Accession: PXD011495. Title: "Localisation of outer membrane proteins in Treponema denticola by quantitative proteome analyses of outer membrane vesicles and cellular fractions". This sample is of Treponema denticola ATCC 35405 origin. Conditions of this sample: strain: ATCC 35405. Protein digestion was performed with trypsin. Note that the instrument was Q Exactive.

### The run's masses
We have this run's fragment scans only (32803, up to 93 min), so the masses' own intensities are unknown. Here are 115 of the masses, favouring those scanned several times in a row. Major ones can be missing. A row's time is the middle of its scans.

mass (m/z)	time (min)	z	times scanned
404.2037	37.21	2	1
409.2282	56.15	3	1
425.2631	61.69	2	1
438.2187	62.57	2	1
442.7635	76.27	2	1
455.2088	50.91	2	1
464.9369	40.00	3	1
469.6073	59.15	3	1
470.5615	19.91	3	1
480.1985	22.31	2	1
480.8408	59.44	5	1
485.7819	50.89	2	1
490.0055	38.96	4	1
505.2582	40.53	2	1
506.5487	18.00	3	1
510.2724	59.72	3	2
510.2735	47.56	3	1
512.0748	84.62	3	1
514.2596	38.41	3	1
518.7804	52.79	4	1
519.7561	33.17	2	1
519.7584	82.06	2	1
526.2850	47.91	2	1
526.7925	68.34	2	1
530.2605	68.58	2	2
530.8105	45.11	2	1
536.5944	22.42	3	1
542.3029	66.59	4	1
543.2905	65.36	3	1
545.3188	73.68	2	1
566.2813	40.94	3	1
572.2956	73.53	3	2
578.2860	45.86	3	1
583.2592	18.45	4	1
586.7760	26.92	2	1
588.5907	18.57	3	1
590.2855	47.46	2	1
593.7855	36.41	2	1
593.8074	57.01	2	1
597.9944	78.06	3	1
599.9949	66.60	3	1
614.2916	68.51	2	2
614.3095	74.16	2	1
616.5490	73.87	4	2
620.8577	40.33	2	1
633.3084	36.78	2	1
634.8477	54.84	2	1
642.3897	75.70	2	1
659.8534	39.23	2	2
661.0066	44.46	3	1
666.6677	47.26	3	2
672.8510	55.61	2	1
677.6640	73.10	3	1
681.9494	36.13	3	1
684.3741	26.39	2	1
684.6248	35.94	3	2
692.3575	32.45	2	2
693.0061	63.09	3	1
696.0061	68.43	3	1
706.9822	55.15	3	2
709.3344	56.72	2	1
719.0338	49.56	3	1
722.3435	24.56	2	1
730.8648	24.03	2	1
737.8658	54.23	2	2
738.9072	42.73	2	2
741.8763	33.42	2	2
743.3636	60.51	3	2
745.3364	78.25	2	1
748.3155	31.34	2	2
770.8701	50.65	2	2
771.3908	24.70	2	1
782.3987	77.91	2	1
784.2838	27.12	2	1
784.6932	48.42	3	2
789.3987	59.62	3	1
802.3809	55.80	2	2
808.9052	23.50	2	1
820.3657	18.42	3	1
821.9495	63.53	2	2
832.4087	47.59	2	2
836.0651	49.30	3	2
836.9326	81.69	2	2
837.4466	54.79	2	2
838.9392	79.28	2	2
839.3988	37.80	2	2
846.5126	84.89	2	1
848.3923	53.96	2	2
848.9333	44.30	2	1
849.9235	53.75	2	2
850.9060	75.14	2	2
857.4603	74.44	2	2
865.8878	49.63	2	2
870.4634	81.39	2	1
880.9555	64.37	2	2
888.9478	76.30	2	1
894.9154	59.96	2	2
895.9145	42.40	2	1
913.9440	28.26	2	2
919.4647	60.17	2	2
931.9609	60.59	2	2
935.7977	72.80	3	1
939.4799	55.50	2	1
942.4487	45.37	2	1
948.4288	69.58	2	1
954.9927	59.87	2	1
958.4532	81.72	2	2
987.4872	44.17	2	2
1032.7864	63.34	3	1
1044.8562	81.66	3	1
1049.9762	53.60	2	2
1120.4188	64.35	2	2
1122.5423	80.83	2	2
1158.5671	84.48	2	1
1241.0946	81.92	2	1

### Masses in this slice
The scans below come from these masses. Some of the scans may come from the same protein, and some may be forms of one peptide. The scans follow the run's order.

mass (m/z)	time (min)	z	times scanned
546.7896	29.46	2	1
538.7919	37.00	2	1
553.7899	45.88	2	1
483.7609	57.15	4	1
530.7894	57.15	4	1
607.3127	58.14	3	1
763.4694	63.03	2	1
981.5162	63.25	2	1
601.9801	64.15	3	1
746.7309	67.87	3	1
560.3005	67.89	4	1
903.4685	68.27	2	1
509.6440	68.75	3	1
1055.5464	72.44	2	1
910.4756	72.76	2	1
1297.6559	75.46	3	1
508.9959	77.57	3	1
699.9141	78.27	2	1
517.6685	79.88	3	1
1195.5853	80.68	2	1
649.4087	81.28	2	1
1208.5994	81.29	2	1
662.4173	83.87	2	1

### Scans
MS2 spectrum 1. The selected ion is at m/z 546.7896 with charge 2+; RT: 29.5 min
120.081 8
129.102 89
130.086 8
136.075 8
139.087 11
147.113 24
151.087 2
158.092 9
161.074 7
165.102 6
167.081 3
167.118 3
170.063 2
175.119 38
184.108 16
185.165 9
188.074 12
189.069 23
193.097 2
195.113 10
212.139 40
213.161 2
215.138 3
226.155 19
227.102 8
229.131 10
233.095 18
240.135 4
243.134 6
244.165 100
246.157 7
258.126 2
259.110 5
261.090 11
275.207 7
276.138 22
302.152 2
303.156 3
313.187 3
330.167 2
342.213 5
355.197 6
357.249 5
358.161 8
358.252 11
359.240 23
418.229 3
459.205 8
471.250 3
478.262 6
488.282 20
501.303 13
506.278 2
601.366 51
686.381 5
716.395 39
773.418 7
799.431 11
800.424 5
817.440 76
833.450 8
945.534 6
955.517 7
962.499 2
Ion assignments: 175.12: y1 +R, 246.16: y2 +A, 359.24: y3 +I, 488.28: y4 +E, 601.37: y5 +I, 716.40: y6 +D, 817.44: y7 +T, 945.53: y8 +K, 276.14: b2 +M(ox)K, 158.09: y1-17, 229.13: y2-17, 342.21: y3-17, 799.43: y7-18, 212.14: b2-64, 258.13: b2-18, 259.11: b2-17, 313.19: b3-64, 330.17: TDI internal, 358.16: DIE internal, 459.21: TDIE internal
Proposed sequence: M(ox)KTDIEIAR
Estimated confidence: 99%
Alternative assignments: none

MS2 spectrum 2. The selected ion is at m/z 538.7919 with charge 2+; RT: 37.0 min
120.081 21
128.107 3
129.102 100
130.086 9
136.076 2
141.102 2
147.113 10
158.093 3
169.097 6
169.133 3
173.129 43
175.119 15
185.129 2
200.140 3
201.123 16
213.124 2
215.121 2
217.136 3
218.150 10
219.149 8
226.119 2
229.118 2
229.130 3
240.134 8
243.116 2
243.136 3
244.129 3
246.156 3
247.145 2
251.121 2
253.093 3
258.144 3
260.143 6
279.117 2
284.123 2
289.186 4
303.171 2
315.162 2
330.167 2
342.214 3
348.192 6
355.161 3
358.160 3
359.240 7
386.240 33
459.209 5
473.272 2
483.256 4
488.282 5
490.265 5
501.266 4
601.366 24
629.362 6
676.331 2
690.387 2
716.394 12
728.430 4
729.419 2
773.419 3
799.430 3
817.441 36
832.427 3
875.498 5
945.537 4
Against scan 1, this peptide measures about 16.00 Da lighter. The peaks in common include scan 1's y1, y2, y3, y4, y5, y6, y7 and y8. Moved by the same mass: that scan's b2 to 260.14.
Ion assignments: 175.12: y1 +R, 246.16: y2 +A, 359.24: y3 +I, 488.28: y4 +E, 601.37: y5 +I, 716.39: y6 +D, 817.44: y7 +T, 945.54: y8 +K, 473.27: y8^2, 260.14: b2 +MK, 158.09: y1-17, 229.13: y2-17, 342.21: y3-17, 799.43: y7-18, 243.12: b2-17, 330.17: TDI internal, 358.16: DIE internal, 459.21: TDIE internal
Proposed sequence: MKTDIEIAR
Estimated confidence: 99%
Alternative assignments: none

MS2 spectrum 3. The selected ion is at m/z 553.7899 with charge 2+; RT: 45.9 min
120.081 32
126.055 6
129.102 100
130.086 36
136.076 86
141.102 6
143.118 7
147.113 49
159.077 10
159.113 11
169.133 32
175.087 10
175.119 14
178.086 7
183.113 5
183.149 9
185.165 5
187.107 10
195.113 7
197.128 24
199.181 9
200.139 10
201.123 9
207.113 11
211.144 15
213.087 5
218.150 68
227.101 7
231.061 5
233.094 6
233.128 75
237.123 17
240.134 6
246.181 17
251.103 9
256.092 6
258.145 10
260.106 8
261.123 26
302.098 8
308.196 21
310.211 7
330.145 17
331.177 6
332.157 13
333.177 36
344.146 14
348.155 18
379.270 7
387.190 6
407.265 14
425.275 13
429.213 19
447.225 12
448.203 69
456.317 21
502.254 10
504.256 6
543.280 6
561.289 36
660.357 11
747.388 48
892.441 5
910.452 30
Ion assignments: 147.11: y1 +K, 218.15: y2 +A, 333.18: y3 +D, 448.20: y4 +D, 561.29: y5 +I, 660.36: y6 +V, 747.39: y7 +S, 910.45: y8 +Y, 504.26: y9^2 +P, 197.13: b2 +VP, 447.23: b4 +YS, 129.10: y1-18, 130.09: y1-17, 200.14: y2-18, 201.12: y2-17, 543.28: y5-18, 892.44: y8-18, 429.21: b4-18, 169.13: a2, 159.11: SV-28 internal, 187.11: SV internal, 231.06: DD internal, 233.09: YS-18 internal, 233.13: PY-28 internal, 251.10: YS internal, 261.12: PY internal, 302.10: DDA internal, 330.15: PYS-18 internal, 344.15: IDD internal, 348.16: PYS internal, 136.08: imm(Y)
Proposed sequence: VPYSVIDDAK
Estimated confidence: 99%
Alternative assignments: none

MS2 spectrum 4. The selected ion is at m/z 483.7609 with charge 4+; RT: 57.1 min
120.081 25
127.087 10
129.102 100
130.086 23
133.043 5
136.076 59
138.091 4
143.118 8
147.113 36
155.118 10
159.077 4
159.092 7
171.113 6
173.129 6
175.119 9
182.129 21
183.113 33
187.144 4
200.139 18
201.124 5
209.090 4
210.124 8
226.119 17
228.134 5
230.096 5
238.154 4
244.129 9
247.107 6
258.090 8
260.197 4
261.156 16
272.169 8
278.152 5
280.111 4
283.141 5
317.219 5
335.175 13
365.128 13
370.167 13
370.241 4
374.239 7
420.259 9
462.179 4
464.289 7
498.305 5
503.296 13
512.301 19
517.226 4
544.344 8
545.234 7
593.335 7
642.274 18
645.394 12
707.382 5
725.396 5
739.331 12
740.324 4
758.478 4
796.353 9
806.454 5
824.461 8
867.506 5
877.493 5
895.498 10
Ion assignments: 147.11: y1 +K, 278.15: y2 +M, 335.18: y3 +G, 642.27: y5 +C(cam)F, 739.33: y6 +P, 370.17: y6^2, 796.35: y7 +G, 200.14: b2 +KA, 370.24: b4 +VA, 420.26: b8^2, 512.30: b10^2 +PS, 129.10: y1-18, 130.09: y1-17, 182.13: b2-18, 183.11: b2-17, 503.30: b10-18^2, 365.13: C(cam)FG internal, 462.18: GPC(cam)F internal, 120.08: imm(F), 133.04: imm(C(cam))
Proposed sequence: KAVAALREPSLGPC(cam)FGMK
Estimated confidence: 99%
Alternative assignments: none

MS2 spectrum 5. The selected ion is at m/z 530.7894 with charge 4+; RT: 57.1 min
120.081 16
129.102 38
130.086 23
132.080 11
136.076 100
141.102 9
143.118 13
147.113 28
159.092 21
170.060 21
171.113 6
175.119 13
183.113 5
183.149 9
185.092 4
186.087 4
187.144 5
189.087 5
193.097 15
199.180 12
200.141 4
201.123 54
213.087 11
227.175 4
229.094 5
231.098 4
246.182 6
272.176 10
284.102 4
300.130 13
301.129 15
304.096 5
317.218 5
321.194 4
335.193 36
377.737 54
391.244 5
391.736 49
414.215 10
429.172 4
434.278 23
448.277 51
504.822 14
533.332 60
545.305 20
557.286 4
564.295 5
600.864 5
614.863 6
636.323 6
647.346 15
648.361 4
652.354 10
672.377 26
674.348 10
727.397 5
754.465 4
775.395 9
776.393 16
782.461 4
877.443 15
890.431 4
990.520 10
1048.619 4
Ion assignments: 147.11: y1 +K, 246.18: y2 +V, 317.22: y3 +A, 545.31: y5 +NN, 674.35: y6 +E, 775.40: y7 +T, 890.43: y8 +D, 335.19: b5^2, 782.46: b6 +I, 391.74: b6^2, 448.28: b7^2 +I, 504.82: b8^2 +L, 533.33: b9^2 +G, 614.86: b10^2 +Y, 672.38: b11^2 +D, 129.10: y1-18, 130.09: y1-17, 652.35: b5-17, 1048.62: b9-17, 754.47: a6, 143.12: LG-28 internal, 171.11: LG internal, 186.09: NA internal, 199.18: II-28 internal, 213.09: TE-18 internal, 227.18: II internal, 229.09: NN internal, 231.10: TE internal, 300.13: NNA internal, 429.17: ENNA internal, 136.08: imm(Y), 776.39: y7 M+1
Proposed sequence: RRIENIILGYDTENNAVK via the M+2 peak
Estimated confidence: 99%
Alternative assignments: none

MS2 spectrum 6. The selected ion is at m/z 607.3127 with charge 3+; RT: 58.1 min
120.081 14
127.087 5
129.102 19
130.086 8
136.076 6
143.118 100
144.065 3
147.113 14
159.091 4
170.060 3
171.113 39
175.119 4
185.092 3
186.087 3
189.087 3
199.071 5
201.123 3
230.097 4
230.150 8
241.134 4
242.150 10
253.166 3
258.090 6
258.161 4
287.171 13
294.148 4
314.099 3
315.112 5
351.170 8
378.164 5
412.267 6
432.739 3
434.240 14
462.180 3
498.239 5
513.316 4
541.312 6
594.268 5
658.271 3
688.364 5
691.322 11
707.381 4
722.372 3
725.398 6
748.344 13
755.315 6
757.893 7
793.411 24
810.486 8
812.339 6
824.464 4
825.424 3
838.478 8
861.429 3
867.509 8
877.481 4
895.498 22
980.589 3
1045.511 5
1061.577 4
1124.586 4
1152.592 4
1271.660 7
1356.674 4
Ion assignments: 147.11: y1 +K, 294.15: y2 +M(ox), 351.17: y3 +G, 498.24: y4 +F, 658.27: y5 +C(cam), 755.32: y6 +P, 378.16: y6^2, 812.34: y7 +G, 171.11: b2 +AV, 242.15: b3 +A, 895.50: b9, 129.10: y1-18, 130.09: y1-17, 230.15: y2-64, 287.17: y3-64, 434.24: y4-64, 594.27: y5-64, 691.32: y6-64, 748.34: y7-64, 861.43: y8-64, 1045.51: y10-64, 877.48: b9-18, 143.12: a2, 867.51: a9, 185.09: PS internal, 201.12: SL internal, 230.10: PC(cam)-28 internal, 258.09: PC(cam) internal, 315.11: GPC(cam) internal, 412.27: AALR internal, 462.18: GPC(cam)F internal, 120.08: imm(F)
Proposed sequence: AVAALREPSLGPC(cam)FGM(ox)K
Estimated confidence: 99%
Alternative assignments: none

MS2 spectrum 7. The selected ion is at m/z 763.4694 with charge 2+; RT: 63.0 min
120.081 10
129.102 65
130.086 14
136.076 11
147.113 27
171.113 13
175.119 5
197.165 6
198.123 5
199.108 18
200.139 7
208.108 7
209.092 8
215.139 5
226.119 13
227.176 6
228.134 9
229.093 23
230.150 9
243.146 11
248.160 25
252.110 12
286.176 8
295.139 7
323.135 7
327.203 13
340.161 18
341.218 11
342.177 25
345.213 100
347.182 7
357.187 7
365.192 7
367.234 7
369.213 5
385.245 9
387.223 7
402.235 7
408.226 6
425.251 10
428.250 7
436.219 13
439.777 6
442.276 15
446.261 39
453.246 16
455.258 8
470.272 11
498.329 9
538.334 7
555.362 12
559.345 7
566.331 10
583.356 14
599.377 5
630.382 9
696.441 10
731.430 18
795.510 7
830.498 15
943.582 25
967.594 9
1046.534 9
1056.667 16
Ion assignments: 147.11: y1 +K, 248.16: y2 +T, 345.21: y3 +P, 446.26: y4 +T, 559.35: y5 +I, 630.38: y6 +A, 731.43: y7 +T, 830.50: y8 +V, 943.58: y9 +L, 1056.67: y10 +I, 243.15: b2 +KN, 357.19: b3 +N, 470.27: b4 +L, 583.36: b5 +I, 696.44: b6 +L, 795.51: b7 +V, 967.59: b9 +TA, 129.10: y1-18, 130.09: y1-17, 230.15: y2-18, 327.20: y3-18, 428.25: y4-18, 226.12: b2-17, 340.16: b3-17, 453.25: b4-17, 566.33: b5-17, 439.78: b8-18^2, 442.28: a4, 555.36: a5, 171.11: TP-28 internal, 199.11: TP internal, 200.14: NL-28 internal, 215.14: IT internal, 227.18: LI internal, 228.13: NL internal, 229.09: NN internal, 286.18: TAI internal, 341.22: NLI internal, 342.18: NNL internal, 385.25: LVTA internal, 387.22: TAIT internal, 455.26: NNLI internal
Proposed sequence: KNNLILVTAITPTK
Estimated confidence: 99%
Alternative assignments: none

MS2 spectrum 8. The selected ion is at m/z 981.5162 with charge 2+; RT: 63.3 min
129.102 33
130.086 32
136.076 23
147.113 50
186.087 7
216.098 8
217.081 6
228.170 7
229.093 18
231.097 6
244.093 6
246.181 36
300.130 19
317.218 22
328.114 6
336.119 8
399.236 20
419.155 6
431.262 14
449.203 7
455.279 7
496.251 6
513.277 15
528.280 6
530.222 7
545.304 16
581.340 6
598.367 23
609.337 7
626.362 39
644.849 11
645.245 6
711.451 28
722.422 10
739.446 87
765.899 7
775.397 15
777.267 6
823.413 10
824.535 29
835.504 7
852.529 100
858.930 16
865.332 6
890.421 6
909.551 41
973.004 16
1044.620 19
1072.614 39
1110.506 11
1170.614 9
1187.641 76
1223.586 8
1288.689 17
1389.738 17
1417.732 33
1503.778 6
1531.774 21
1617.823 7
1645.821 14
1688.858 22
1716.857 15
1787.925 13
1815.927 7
Ion assignments: 147.11: y1 +K, 246.18: y2 +V, 317.22: y3 +A, 431.26: y4 +N, 545.30: y5 +N, 775.40: y7 +TE, 890.42: y8 +D, 1110.51: y10 +GY, 1223.59: y11 +L, 399.24: b3 +RIE, 513.28: b4 +N, 626.36: b5 +I, 739.45: b6 +I, 852.53: b7 +L, 909.55: b8 +G, 455.28: b8^2, 1072.61: b9 +Y, 1187.64: b10 +D, 1288.69: b11 +T, 644.85: b11^2, 1417.73: b12 +E, 1531.77: b13 +N, 1645.82: b14 +N, 823.41: b14^2, 1716.86: b15 +A, 858.93: b15^2, 1815.93: b16 +V, 129.10: y1-18, 130.09: y1-17, 228.17: y2-18, 528.28: y5-17, 1787.93: y16-18, 496.25: b4-17, 609.34: b5-17, 722.42: b6-17, 835.50: b7-17, 1170.61: b10-17, 598.37: a5, 711.45: a6, 824.54: a7, 1044.62: a9, 1389.74: a12, 1503.78: a13, 1617.82: a14, 1688.86: a15, 973.00: p-17^2, 186.09: NA internal, 216.10: EN-28 internal, 217.08: DT internal, 229.09: NN internal, 231.10: TE internal, 244.09: EN internal, 300.13: NNA internal, 336.12: GYD internal, 449.20: LGYD internal, 136.08: imm(Y)
Proposed sequence: RIENIILGYDTENNAVK
Estimated confidence: 99%
Alternative assignments: none

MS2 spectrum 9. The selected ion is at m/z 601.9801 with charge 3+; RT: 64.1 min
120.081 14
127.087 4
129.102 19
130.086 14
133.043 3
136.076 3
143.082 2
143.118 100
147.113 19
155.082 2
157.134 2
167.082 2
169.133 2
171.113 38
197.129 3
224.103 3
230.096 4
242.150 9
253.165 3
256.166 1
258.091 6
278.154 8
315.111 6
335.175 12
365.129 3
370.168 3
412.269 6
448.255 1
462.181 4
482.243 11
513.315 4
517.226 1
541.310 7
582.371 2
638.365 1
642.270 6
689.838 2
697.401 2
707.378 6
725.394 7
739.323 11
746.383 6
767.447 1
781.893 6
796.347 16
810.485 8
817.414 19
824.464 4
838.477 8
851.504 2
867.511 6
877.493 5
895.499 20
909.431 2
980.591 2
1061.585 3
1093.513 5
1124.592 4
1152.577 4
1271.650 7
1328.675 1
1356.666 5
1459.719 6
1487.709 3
Against scan 6, the neutral mass is about 16.00 Da lighter. Recurring here: that scan's b2, b3, b9 and y1. Moved by the same mass: scan 6's y2 to 278.15, y3 to 335.18, y4 to 482.24, y5 to 642.27, y6 to 739.32.
Ion assignments: 147.11: y1 +K, 278.15: y2 +M, 335.18: y3 +G, 482.24: y4 +F, 642.27: y5 +C(cam), 739.32: y6 +P, 370.17: y6^2, 796.35: y7 +G, 909.43: y8 +L, 1093.51: y10 +PS, 689.84: y12^2 +RE, 746.38: y13^2 +L, 781.89: y14^2 +A, 817.41: y15^2 +A, 171.11: b2 +AV, 242.15: b3 +A, 582.37: b6 +ALR, 895.50: b9 +EPS, 448.26: b9^2, 129.10: y1-18, 130.09: y1-17, 877.49: b9-18, 143.12: a2, 867.51: a9, 127.09: GP-28 internal, 143.08: AA internal, 155.08: GP internal, 230.10: PC(cam)-28 internal, 256.17: AAL internal, 258.09: PC(cam) internal, 315.11: GPC(cam) internal, 365.13: C(cam)FG internal, 412.27: AALR internal, 462.18: GPC(cam)F internal, 120.08: imm(F), 133.04: imm(C(cam))
Proposed sequence: AVAALREPSLGPC(cam)FGMK
Estimated confidence: 99%
Alternative assignments: none

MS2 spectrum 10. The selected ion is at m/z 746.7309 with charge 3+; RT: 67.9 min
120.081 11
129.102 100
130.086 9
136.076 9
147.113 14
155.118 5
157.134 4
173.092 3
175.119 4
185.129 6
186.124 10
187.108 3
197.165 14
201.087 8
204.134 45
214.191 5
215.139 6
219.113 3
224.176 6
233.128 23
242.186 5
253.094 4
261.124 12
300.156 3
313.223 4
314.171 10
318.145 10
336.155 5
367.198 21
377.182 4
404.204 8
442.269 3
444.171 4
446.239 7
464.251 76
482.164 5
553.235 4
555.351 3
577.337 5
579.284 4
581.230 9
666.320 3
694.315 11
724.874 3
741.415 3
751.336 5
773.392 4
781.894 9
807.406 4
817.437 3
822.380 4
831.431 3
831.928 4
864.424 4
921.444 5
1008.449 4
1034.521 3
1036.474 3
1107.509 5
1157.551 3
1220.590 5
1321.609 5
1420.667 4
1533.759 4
Ion assignments: 147.11: y1 +K, 204.13: y2 +G, 367.20: y3 +Y, 464.25: y4 +P, 577.34: y5 +I, 1157.55: y10, 579.28: y10^2, 242.19: b2 +KI, 313.22: b3 +A, 442.27: b4 +E, 555.35: b5 +I, 741.42: b7 +AD, 724.87: b14^2, 781.89: b15^2 +N, 831.43: b16^2 +V, 129.10: y1-18, 130.09: y1-17, 186.12: y2-18, 187.11: y2-17, 446.24: y4-18, 224.18: b2-18, 214.19: a2, 300.16: IAD internal, 314.17: IAE internal, 318.15: PYG internal, 444.17: DDNV internal, 482.16: HDDN internal, 136.08: imm(Y), 831.93: b16^2 M+1
Proposed sequence: KIAEIADGLGIHDDNVIPYGK
Estimated confidence: 99%
Alternative assignments: none

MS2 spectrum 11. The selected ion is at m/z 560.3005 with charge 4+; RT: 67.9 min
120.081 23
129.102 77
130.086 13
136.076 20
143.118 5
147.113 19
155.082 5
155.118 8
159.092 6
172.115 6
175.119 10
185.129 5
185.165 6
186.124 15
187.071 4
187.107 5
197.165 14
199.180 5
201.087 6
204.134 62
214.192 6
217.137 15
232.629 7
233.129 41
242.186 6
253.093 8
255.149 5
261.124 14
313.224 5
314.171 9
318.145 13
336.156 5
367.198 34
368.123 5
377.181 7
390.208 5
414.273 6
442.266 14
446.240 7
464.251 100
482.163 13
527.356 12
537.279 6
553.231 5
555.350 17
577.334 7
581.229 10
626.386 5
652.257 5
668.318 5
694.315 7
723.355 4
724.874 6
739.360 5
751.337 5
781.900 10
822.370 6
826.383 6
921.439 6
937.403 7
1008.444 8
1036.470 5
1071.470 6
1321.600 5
The same neutral mass as scan 10, in a different charge state and at about the same time. Recurring here: scan 10's b5, b14^2, b15^2, y1, y2, y3, y4 and y5.
Ion assignments: 147.11: y1 +K, 204.13: y2 +G, 367.20: y3 +Y, 464.25: y4 +P, 232.63: y4^2, 577.33: y5 +I, 242.19: b2 +KI, 313.22: b3 +A, 442.27: b4 +E, 555.35: b5 +I, 626.39: b6 +A, 724.87: b14^2, 781.90: b15^2 +N, 129.10: y1-18, 130.09: y1-17, 186.12: y2-18, 187.11: y2-17, 446.24: y4-18, 214.19: a2, 414.27: a4, 527.36: a5, 185.13: IA internal, 187.07: AD internal, 201.09: AE internal, 233.13: PY-28 internal, 253.09: HD internal, 261.12: PY internal, 314.17: IAE internal, 318.15: PYG internal, 368.12: HDD internal, 482.16: HDDN internal, 136.08: imm(Y)
Proposed sequence: KIAEIADGLGIHDDNVIPYGK
Estimated confidence: 99%
Alternative assignments: none

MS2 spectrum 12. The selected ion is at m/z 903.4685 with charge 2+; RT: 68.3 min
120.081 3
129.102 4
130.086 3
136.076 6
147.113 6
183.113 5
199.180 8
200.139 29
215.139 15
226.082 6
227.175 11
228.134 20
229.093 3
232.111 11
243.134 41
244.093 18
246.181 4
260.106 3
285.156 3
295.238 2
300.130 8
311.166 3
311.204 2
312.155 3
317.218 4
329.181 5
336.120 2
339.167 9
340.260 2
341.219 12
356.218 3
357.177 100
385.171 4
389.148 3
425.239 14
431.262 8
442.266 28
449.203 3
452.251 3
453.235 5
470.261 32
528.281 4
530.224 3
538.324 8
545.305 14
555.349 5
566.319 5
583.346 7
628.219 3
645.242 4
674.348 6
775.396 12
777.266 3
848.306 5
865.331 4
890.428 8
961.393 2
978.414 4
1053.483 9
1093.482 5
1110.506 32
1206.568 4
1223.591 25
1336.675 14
Relative to scan 8, this peptide measures about 156.10 Da lighter. Recurring here: scan 8's y2, y3, y4, y5, y7, y8, y10 and y11. Shifted by that mass: that scan's b3 to 243.13 (b2 here), b4 to 357.18 (b3 here), b5 to 470.26 (b4 here), b6 to 583.35 (b5 here).
Ion assignments: 147.11: y1 +K, 246.18: y2 +V, 317.22: y3 +A, 431.26: y4 +N, 545.31: y5 +N, 674.35: y6 +E, 775.40: y7 +T, 890.43: y8 +D, 1053.48: y9 +Y, 1110.51: y10 +G, 1223.59: y11 +L, 1336.68: y12 +I, 243.13: b2 +IE, 357.18: b3 +N, 470.26: b4 +I, 583.35: b5 +I, 129.10: y1-18, 130.09: y1-17, 528.28: y5-17, 1093.48: y10-17, 1206.57: y11-17, 339.17: b3-18, 452.25: b4-18, 453.24: b4-17, 566.32: b5-17, 215.14: a2, 329.18: a3, 442.27: a4, 555.35: a5, 199.18: II-28 internal, 200.14: NI-28 internal, 226.08: EN-18 internal, 227.18: II internal, 228.13: NI internal, 229.09: NN internal, 244.09: EN internal, 285.16: NAV internal, 300.13: NNA internal, 336.12: GYD internal, 340.26: IIL internal, 341.22: NII internal, 449.20: LGYD internal, 136.08: imm(Y)
Proposed sequence: IENIILGYDTENNAVK
Estimated confidence: 99%
Alternative assignments: none

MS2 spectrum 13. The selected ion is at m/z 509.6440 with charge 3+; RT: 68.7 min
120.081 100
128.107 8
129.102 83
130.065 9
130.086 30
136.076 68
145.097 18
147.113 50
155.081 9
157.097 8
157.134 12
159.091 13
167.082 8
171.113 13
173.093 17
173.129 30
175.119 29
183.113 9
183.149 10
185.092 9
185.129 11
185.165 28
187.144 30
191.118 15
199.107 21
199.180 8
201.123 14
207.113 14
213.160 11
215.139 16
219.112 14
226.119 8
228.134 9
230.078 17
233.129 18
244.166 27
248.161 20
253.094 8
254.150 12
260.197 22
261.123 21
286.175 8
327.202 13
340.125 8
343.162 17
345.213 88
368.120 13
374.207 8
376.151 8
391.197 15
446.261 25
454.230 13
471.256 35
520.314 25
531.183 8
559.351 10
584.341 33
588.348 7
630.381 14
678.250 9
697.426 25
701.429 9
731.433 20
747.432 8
Relative to scan 7, the neutral mass is about 0.99 Da heavier. The peaks in common include that scan's y1, y2, y3, y4, y6 and y7. Moved by the same mass: scan 7's b4 to 471.26, b5 to 584.34, b6 to 697.43.
Ion assignments: 147.11: y1 +K, 248.16: y2 +T, 345.21: y3 +P, 446.26: y4 +T, 630.38: y6 +AI, 731.43: y7 +T, 471.26: b4, 584.34: b5 +I, 697.43: b6 +L, 129.10: y1-18, 130.09: y1-17, 327.20: y3-18, 226.12: b2-17, 454.23: b4-17, 286.18: TAI internal, 343.16: NN(deam)L internal
Proposed sequence: KNN(deam)LILVTAITPTK
Estimated confidence: 50%
Alternative assignments: KN(deam)NLILVTAITPTK 45%
The site of the modification is ambiguous.

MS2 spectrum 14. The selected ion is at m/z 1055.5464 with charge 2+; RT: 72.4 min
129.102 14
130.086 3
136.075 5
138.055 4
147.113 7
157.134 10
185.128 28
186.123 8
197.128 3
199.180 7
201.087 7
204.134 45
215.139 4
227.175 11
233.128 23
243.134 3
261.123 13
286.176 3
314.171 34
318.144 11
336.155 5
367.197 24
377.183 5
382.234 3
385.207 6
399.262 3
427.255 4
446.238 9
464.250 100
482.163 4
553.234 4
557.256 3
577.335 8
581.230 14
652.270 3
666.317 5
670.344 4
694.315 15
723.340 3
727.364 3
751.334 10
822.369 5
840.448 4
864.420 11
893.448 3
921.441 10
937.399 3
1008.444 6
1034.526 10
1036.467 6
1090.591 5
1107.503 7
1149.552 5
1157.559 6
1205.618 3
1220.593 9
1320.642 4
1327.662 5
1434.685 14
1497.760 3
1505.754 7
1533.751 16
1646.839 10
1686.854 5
Compared with scan 10, this peptide measures about 128.09 Da lighter. Recurring here: scan 10's y1, y2, y3, y4, y5 and y10. Shifted by that mass: scan 10's b3 to 185.13 (b2 here), b4 to 314.17 (b3 here), b5 to 427.26 (b4 here).
Ion assignments: 147.11: y1 +K, 204.13: y2 +G, 367.20: y3 +Y, 464.25: y4 +P, 577.34: y5 +I, 1157.56: y10, 1327.66: y12 +GI, 1497.76: y14 +GL, 185.13: b2 +IA, 314.17: b3 +E, 427.26: b4 +I, 670.34: b7 +ADG, 840.45: b9 +LG, 1090.59: b11 +IH, 1205.62: b12 +D, 1320.64: b13 +D, 1434.69: b14 +N, 1533.75: b15 +V, 1646.84: b16 +I, 129.10: y1-18, 130.09: y1-17, 186.12: y2-18, 446.24: y4-18, 157.13: a2, 286.18: a3, 399.26: a4, 1505.75: a15, 201.09: AE internal, 215.14: EI-28 internal, 233.13: PY-28 internal, 243.13: EI internal, 261.12: PY internal, 318.14: PYG internal, 385.21: AEIA internal, 482.16: HDDN internal, 136.08: imm(Y)
Proposed sequence: IAEIADGLGIHDDNVIPYGK
Estimated confidence: 99%
Alternative assignments: none

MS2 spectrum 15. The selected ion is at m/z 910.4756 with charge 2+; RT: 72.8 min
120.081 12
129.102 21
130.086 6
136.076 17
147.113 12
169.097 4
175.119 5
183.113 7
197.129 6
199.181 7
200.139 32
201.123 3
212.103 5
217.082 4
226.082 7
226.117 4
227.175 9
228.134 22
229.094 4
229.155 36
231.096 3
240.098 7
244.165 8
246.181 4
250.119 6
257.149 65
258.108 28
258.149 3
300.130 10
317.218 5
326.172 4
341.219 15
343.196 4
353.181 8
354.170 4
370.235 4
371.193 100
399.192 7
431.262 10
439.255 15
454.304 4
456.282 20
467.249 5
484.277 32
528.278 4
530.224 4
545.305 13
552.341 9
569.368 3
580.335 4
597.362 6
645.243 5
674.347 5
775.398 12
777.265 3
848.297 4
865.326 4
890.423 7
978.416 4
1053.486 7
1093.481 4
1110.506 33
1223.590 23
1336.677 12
Compared with scan 12, this peptide measures about 14.01 Da heavier. Recurring here: scan 12's y5, y6, y7, y8, y9, y10, y11 and y12. Shifted by that mass: scan 12's b2 to 257.15, b3 to 371.19, b4 to 484.28, b5 to 597.36.
Ion assignments: 147.11: y1 +K, 246.18: y2 +V, 317.22: y3 +A, 431.26: y4 +N, 545.31: y5 +N, 674.35: y6 +E, 775.40: y7 +T, 890.42: y8 +D, 1053.49: y9 +Y, 1110.51: y10 +G, 1223.59: y11 +L, 1336.68: y12 +I, 257.15: b2 +IE(me), 371.19: b3 +N, 484.28: b4 +I, 597.36: b5 +I, 129.10: y1-18, 130.09: y1-17, 528.28: y5-17, 1093.48: y10-17, 353.18: b3-18, 354.17: b3-17, 467.25: b4-17, 580.34: b5-17, 229.16: a2, 343.20: a3, 456.28: a4, 569.37: a5, 199.18: II-28 internal, 200.14: NI-28 internal, 217.08: DT internal, 227.18: II internal, 228.13: NI internal, 229.09: NN internal, 231.10: TE internal, 240.10: E(me)N-18 internal, 258.11: E(me)N internal, 300.13: NNA internal, 341.22: NII internal, 454.30: NIIL internal, 136.08: imm(Y)
Proposed sequence: IE(me)NIILGYDTENNAVK
Estimated confidence: 90%
Alternative assignments: none

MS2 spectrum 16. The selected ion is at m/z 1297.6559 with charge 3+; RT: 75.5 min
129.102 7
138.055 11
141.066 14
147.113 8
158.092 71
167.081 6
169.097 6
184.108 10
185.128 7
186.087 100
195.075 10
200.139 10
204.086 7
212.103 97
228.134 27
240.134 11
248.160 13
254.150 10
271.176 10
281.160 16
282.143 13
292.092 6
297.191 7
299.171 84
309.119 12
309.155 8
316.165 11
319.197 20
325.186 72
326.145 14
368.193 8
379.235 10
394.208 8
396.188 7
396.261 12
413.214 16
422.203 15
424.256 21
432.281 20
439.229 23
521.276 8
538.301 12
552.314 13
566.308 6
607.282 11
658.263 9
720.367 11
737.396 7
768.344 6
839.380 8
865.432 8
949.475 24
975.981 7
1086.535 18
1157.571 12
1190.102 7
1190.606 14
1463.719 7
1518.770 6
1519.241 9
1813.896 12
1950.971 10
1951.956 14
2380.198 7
Ion assignments: 147.11: y1 +K, 248.16: y2 +T, 319.20: y3 +A, 432.28: y4 +I, 949.48: y9, 1086.54: y10 +H, 1157.57: y11 +A, 1813.90: y18, 1950.97: y19 +H, 975.98: y19^2, 1190.10: y23^2, 186.09: b2 +NA, 299.17: b3 +I, 413.21: b4 +N, 737.40: b7 +PNL, 129.10: y1-18, 281.16: b3-18, 282.14: b3-17, 396.19: b4-17, 607.28: b6-17, 720.37: b7-17, 158.09: a2, 271.18: a3, 169.10: PA internal, 184.11: NP-28 internal, 185.13: AI internal, 200.14: IN-28 internal, 212.10: NP internal, 228.13: IN internal, 316.17: PAF internal, 325.19: INP internal, 326.15: NPN internal, 424.26: PNLV internal, 439.23: INPN internal, 552.31: PNLVQ internal, 566.31: PAFIH internal, 1190.61: y23^2 M+1
Proposed sequence: NAINPNLVQTTENTPAFIHGGPFANIAHGC(cam)NSVIATK via the M+2 peak
Estimated confidence: 80%
Alternative assignments: NAINPNLVQTTEN(deam)TPAFIHGGPFANIAHGC(cam)NSVIATK via the M+1 peak 10%
The extra dalton could be deamidation or an isotope peak.

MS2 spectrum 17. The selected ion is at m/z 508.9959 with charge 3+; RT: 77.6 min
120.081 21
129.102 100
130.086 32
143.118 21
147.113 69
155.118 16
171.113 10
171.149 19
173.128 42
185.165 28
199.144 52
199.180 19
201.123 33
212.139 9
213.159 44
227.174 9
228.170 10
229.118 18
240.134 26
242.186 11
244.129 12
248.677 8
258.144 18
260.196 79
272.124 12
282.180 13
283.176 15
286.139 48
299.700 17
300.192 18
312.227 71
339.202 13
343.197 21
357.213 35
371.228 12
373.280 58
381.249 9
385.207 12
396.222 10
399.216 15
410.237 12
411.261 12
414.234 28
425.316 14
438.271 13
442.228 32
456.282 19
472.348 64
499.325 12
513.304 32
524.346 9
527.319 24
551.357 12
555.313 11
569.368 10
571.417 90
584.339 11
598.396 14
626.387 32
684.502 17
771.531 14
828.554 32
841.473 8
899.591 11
Ion assignments: 147.11: y1 +K, 260.20: y2 +L, 373.28: y3 +L, 472.35: y4 +V, 571.42: y5 +V, 684.50: y6 +I, 771.53: y7 +S, 828.55: y8 +G, 899.59: y9 +A, 228.17: b2 +VK, 343.20: b3 +D, 456.28: b4 +L, 513.30: b5 +G, 626.39: b6 +I, 841.47: b9 +AGS, 527.32: b11^2 +IV, 129.10: y1-18, 130.09: y1-17, 242.19: y2-18, 438.27: b4-18, 598.40: a6, 240.13: GSI-18 internal, 258.14: GSI internal, 282.18: SIV-18 internal, 286.14: DLG internal, 300.19: SIV internal, 312.23: IVV internal, 357.21: KDL internal, 414.23: KDLG internal
Proposed sequence: VKDLGIAGSIVVLLK
Estimated confidence: 99%
Alternative assignments: none

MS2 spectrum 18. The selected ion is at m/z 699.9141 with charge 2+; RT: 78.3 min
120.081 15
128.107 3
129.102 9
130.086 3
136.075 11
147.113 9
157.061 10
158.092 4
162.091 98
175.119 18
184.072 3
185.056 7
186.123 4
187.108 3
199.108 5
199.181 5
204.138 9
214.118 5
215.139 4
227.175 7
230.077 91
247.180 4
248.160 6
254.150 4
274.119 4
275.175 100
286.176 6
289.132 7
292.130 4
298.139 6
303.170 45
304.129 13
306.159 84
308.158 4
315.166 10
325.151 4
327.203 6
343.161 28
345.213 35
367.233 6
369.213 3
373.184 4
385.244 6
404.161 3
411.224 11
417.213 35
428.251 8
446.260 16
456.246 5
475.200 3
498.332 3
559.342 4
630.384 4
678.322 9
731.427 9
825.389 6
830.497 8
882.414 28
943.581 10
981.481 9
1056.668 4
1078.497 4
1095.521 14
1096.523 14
Against scan 7, this peptide measures about 127.11 Da lighter. Recurring here: that scan's y3, y4, y5, y6, y7, y8, y9 and y10. Shifted by that mass: that scan's b3 to 230.08 (b2 here), b4 to 343.16 (b3 here), b5 to 456.25 (b4 here).
Ion assignments: 147.11: y1 +K, 248.16: y2 +T, 345.21: y3 +P, 446.26: y4 +T, 559.34: y5 +I, 630.38: y6 +A, 731.43: y7 +T, 830.50: y8 +V, 943.58: y9 +L, 1056.67: y10 +I, 230.08: b2 +NN(deam), 343.16: b3 +L, 456.25: b4 +I, 129.10: y1-18, 130.09: y1-17, 327.20: y3-18, 428.25: y4-18, 325.15: b3-18, 315.17: a3, 286.18: TAI internal, 385.24: LVTA internal
Proposed sequence: NN(deam)LILVTAITPTK
Estimated confidence: 80%
Alternative assignments: N(deam)NLILVTAITPTK 20%
The site of the modification is ambiguous.

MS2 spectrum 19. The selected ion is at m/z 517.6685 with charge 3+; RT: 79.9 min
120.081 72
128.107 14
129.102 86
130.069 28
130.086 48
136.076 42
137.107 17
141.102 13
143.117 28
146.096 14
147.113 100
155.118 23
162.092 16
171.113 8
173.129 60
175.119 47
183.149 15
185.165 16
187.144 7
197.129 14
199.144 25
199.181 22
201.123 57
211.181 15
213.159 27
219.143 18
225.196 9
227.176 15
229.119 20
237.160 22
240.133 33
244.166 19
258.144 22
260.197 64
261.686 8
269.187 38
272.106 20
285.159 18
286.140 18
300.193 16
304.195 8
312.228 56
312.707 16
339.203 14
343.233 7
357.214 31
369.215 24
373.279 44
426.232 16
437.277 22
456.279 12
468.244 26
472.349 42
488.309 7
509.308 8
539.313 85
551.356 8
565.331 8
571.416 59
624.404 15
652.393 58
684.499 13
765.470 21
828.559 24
Compared with scan 17, the neutral mass is about 26.02 Da heavier. Shared peaks include scan 17's y1, y2, y3, y4, y5, y6 and y8. Shifted by that mass: scan 17's b3 to 369.22, b5 to 539.31, b6 to 652.39.
Ion assignments: 147.11: y1 +K, 260.20: y2 +L, 373.28: y3 +L, 187.14: y3^2, 472.35: y4 +V, 571.42: y5 +V, 684.50: y6 +I, 828.56: y8 +GS, 369.22: b3 +(+26)-VKD, 539.31: b5 +LG, 652.39: b6 +I, 129.10: y1-18, 130.09: y1-17, 237.16: b2-17, 624.40: a6, 240.13: GSI-18 internal, 258.14: GSI internal, 286.14: DLG internal, 300.19: SIV internal, 312.23: IVV internal, 357.21: KDL internal
Proposed sequence: (+26)-VKDLGIAGSIVVLLK
Estimated confidence: 85%
Alternative assignments: another sequence or form 15%

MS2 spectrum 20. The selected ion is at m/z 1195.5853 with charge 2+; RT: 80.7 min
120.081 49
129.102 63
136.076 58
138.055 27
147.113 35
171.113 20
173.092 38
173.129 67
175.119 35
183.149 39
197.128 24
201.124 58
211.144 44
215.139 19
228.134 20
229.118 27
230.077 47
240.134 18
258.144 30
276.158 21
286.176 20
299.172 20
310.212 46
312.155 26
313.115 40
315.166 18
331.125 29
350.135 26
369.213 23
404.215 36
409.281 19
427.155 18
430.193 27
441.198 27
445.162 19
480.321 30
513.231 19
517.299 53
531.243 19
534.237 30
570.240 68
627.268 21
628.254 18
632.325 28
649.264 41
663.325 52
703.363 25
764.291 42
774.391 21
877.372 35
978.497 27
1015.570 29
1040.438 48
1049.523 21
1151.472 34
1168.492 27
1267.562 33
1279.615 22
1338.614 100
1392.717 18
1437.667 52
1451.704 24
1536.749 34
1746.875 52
Ion assignments: 147.11: y1 +K, 276.16: y2 +E, 404.22: y4 +GA, 517.30: y5 +L, 632.33: y6 +D, 703.36: y7 +A, 774.39: y8 +A, 978.50: y10 +GF, 1049.52: y11 +A, 1279.62: y13 +TE, 1392.72: y14 +I, 173.09: b2 +TA, 286.18: b3 +L, 129.10: y1-18, 258.14: y2-18, 369.21: b4-18, 1451.70: b14-18, 350.14: YGE internal, 120.08: imm(F), 136.08: imm(Y)
Proposed sequence: TALTYGEYVITEAGFAADLGAEK
Estimated confidence: 90%
Alternative assignments: none

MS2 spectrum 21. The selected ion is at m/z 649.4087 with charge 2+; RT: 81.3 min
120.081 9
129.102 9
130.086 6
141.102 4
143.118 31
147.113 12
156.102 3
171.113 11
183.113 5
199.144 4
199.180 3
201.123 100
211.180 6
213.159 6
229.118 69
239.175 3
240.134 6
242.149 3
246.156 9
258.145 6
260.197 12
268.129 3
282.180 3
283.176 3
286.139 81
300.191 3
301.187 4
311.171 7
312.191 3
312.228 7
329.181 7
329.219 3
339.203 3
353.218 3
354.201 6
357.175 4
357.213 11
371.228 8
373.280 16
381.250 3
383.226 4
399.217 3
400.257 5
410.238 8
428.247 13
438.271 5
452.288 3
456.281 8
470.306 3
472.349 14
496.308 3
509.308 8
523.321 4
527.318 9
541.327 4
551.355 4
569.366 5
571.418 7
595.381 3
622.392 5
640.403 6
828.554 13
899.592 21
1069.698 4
Compared with scan 17, this peptide measures about 227.16 Da lighter. Shared peaks include that scan's y1, y2, y3, y4, y5, y8 and y9. Moved by the same mass: scan 17's b4 to 229.12 (b2 here), b5 to 286.14 (b3 here).
Ion assignments: 147.11: y1 +K, 260.20: y2 +L, 373.28: y3 +L, 472.35: y4 +V, 571.42: y5 +V, 828.55: y8 +GSI, 899.59: y9 +A, 1069.70: y11 +GI, 229.12: b2 +DL, 286.14: b3 +G, 129.10: y1-18, 130.09: y1-17, 268.13: b3-18, 201.12: a2, 258.15: a3, 640.40: p-18^2, 143.12: LG-28 internal, 171.11: LG internal, 199.14: VV internal, 213.16: IV internal, 242.15: GIA internal, 282.18: SIV-18 internal, 300.19: SIV internal, 312.23: IVV internal, 329.18: IAGS internal, 357.21: GSIV internal
Proposed sequence: DLGIAGSIVVLLK
Estimated confidence: 99%
Alternative assignments: none

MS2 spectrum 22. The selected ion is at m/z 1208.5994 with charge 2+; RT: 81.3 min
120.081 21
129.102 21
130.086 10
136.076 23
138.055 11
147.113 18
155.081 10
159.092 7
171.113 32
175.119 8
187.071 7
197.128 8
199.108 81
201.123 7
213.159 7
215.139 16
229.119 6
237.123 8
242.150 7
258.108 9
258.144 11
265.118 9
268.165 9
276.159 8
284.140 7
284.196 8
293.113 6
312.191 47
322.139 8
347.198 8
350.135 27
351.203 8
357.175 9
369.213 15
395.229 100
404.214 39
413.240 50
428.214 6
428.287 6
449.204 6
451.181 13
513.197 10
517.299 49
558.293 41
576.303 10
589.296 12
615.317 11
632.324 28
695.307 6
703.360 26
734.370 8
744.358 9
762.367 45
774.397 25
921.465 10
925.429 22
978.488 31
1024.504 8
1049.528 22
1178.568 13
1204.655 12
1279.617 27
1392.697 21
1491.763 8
Relative to scan 20, this peptide measures about 26.03 Da heavier. Shared peaks include that scan's y5, y6, y7, y8, y10, y11, y13 and y14.
Ion assignments: 147.11: y1 +K, 276.16: y2 +E, 404.21: y4 +GA, 517.30: y5 +L, 632.32: y6 +D, 703.36: y7 +A, 774.40: y8 +A, 921.47: y9 +F, 978.49: y10 +G, 1049.53: y11 +A, 1178.57: y12 +E, 1279.62: y13 +T, 1392.70: y14 +I, 1491.76: y15 +V, 199.11: b2 +(+26)-TA, 312.19: b3 +L, 413.24: b4 +T, 576.30: b5 +Y, 762.37: b7 +GE, 925.43: b8 +Y, 1024.50: b9 +V, 129.10: y1-18, 130.09: y1-17, 258.14: y2-18, 395.23: b4-18, 558.29: b5-18, 615.32: b6-18, 744.36: b7-18, 171.11: a2, 284.20: a3, 734.37: a7, 187.07: GE internal, 197.13: LT-18 internal, 201.12: DL-28 internal, 213.16: VI internal, 215.14: LT internal, 229.12: DL internal, 237.12: TY-28 internal, 242.15: LGA internal, 258.11: EAG internal, 265.12: TY internal, 293.11: EY internal, 322.14: TYG internal, 350.14: YGE internal, 357.18: ADLG internal, 449.20: GEYV internal, 451.18: TYGE internal, 513.20: YGEY internal, 120.08: imm(F), 136.08: imm(Y)
Proposed sequence: (+26)-TALTYGEYVITEAGFAADLGAEK
Estimated confidence: 90%
Alternative assignments: none

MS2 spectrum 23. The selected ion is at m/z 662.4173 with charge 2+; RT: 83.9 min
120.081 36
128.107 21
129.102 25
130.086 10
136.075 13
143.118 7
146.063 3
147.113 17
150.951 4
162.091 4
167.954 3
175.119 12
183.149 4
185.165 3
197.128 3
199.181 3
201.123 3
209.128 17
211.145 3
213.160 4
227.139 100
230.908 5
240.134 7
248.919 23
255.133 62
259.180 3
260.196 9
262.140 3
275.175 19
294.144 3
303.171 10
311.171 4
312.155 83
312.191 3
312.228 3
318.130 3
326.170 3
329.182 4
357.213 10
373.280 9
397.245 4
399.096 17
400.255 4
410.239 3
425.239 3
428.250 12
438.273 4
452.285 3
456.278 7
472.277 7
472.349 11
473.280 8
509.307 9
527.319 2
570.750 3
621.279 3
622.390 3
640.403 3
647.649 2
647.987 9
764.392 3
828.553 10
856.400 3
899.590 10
Against scan 21, this peptide measures about 26.02 Da heavier. The peaks in common include that scan's y1, y2, y3, y4, y8 and y9. Moved by the same mass: that scan's b2 to 255.13, b3 to 312.16.
Ion assignments: 147.11: y1 +K, 260.20: y2 +L, 373.28: y3 +L, 472.35: y4 +V, 828.55: y8, 899.59: y9 +A, 255.13: b2 +(+26)-DL, 312.16: b3 +G, 425.24: b4 +I, 129.10: y1-18, 130.09: y1-17, 294.14: b3-18, 227.14: a2, 397.25: a4, 185.17: IV-28 internal, 201.12: SI internal, 213.16: IV internal, 312.23: IVV internal, 329.18: IAGS internal, 357.21: GSIV internal
Proposed sequence: (+26)-DLGIAGSIVVLLK
Estimated confidence: 90%
Alternative assignments: none

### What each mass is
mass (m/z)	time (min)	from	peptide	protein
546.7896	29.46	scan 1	M(ox)KTDIEIAR	fhs
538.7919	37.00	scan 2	MKTDIEIAR	fhs
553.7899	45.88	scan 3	VPYSVIDDAK	fhs
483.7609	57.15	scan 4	KAVAALREPSLGPC(cam)FGMK	fhs
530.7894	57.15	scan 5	RRIENIILGYDTENNAVK via the M+2 peak	fhs
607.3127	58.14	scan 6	AVAALREPSLGPC(cam)FGM(ox)K	fhs
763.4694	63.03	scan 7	KNNLILVTAITPTK	fhs
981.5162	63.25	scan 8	RIENIILGYDTENNAVK	fhs
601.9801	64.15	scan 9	AVAALREPSLGPC(cam)FGMK	fhs
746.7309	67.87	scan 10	KIAEIADGLGIHDDNVIPYGK	fhs
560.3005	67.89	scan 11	KIAEIADGLGIHDDNVIPYGK	fhs
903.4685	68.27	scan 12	IENIILGYDTENNAVK	fhs
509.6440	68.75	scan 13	KNN(deam)LILVTAITPTK (site uncertain)	fhs
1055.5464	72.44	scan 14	IAEIADGLGIHDDNVIPYGK	fhs
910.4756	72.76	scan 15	IE(me)NIILGYDTENNAVK	fhs
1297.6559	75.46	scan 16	NAINPNLVQTTENTPAFIHGGPFANIAHGC(cam)NSVIATK via the M+2 peak (uncertain)	fhs
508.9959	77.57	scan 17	VKDLGIAGSIVVLLK	fhs
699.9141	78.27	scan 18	NN(deam)LILVTAITPTK (site uncertain)	fhs
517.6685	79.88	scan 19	(+26)-VKDLGIAGSIVVLLK	fhs
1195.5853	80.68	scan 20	TALTYGEYVITEAGFAADLGAEK	fhs
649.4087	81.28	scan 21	DLGIAGSIVVLLK	fhs
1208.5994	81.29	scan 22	(+26)-TALTYGEYVITEAGFAADLGAEK	fhs
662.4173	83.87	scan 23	(+26)-DLGIAGSIVVLLK	fhs

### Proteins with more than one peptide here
- Scans 1, 2, 3, 4, 5, 6, 7, 8, 9, 10, 11, 12, 13, 14, 15, 16, 17, 18, 19, 20, 21, 22 and 23: 15 peptides of Formate--tetrahydrofolate ligase (fhs, Q73RR6). These scans cover residues 1-9, 15-35, 40-49, 52-65, 87-104 and 215-307 of its 554 residues.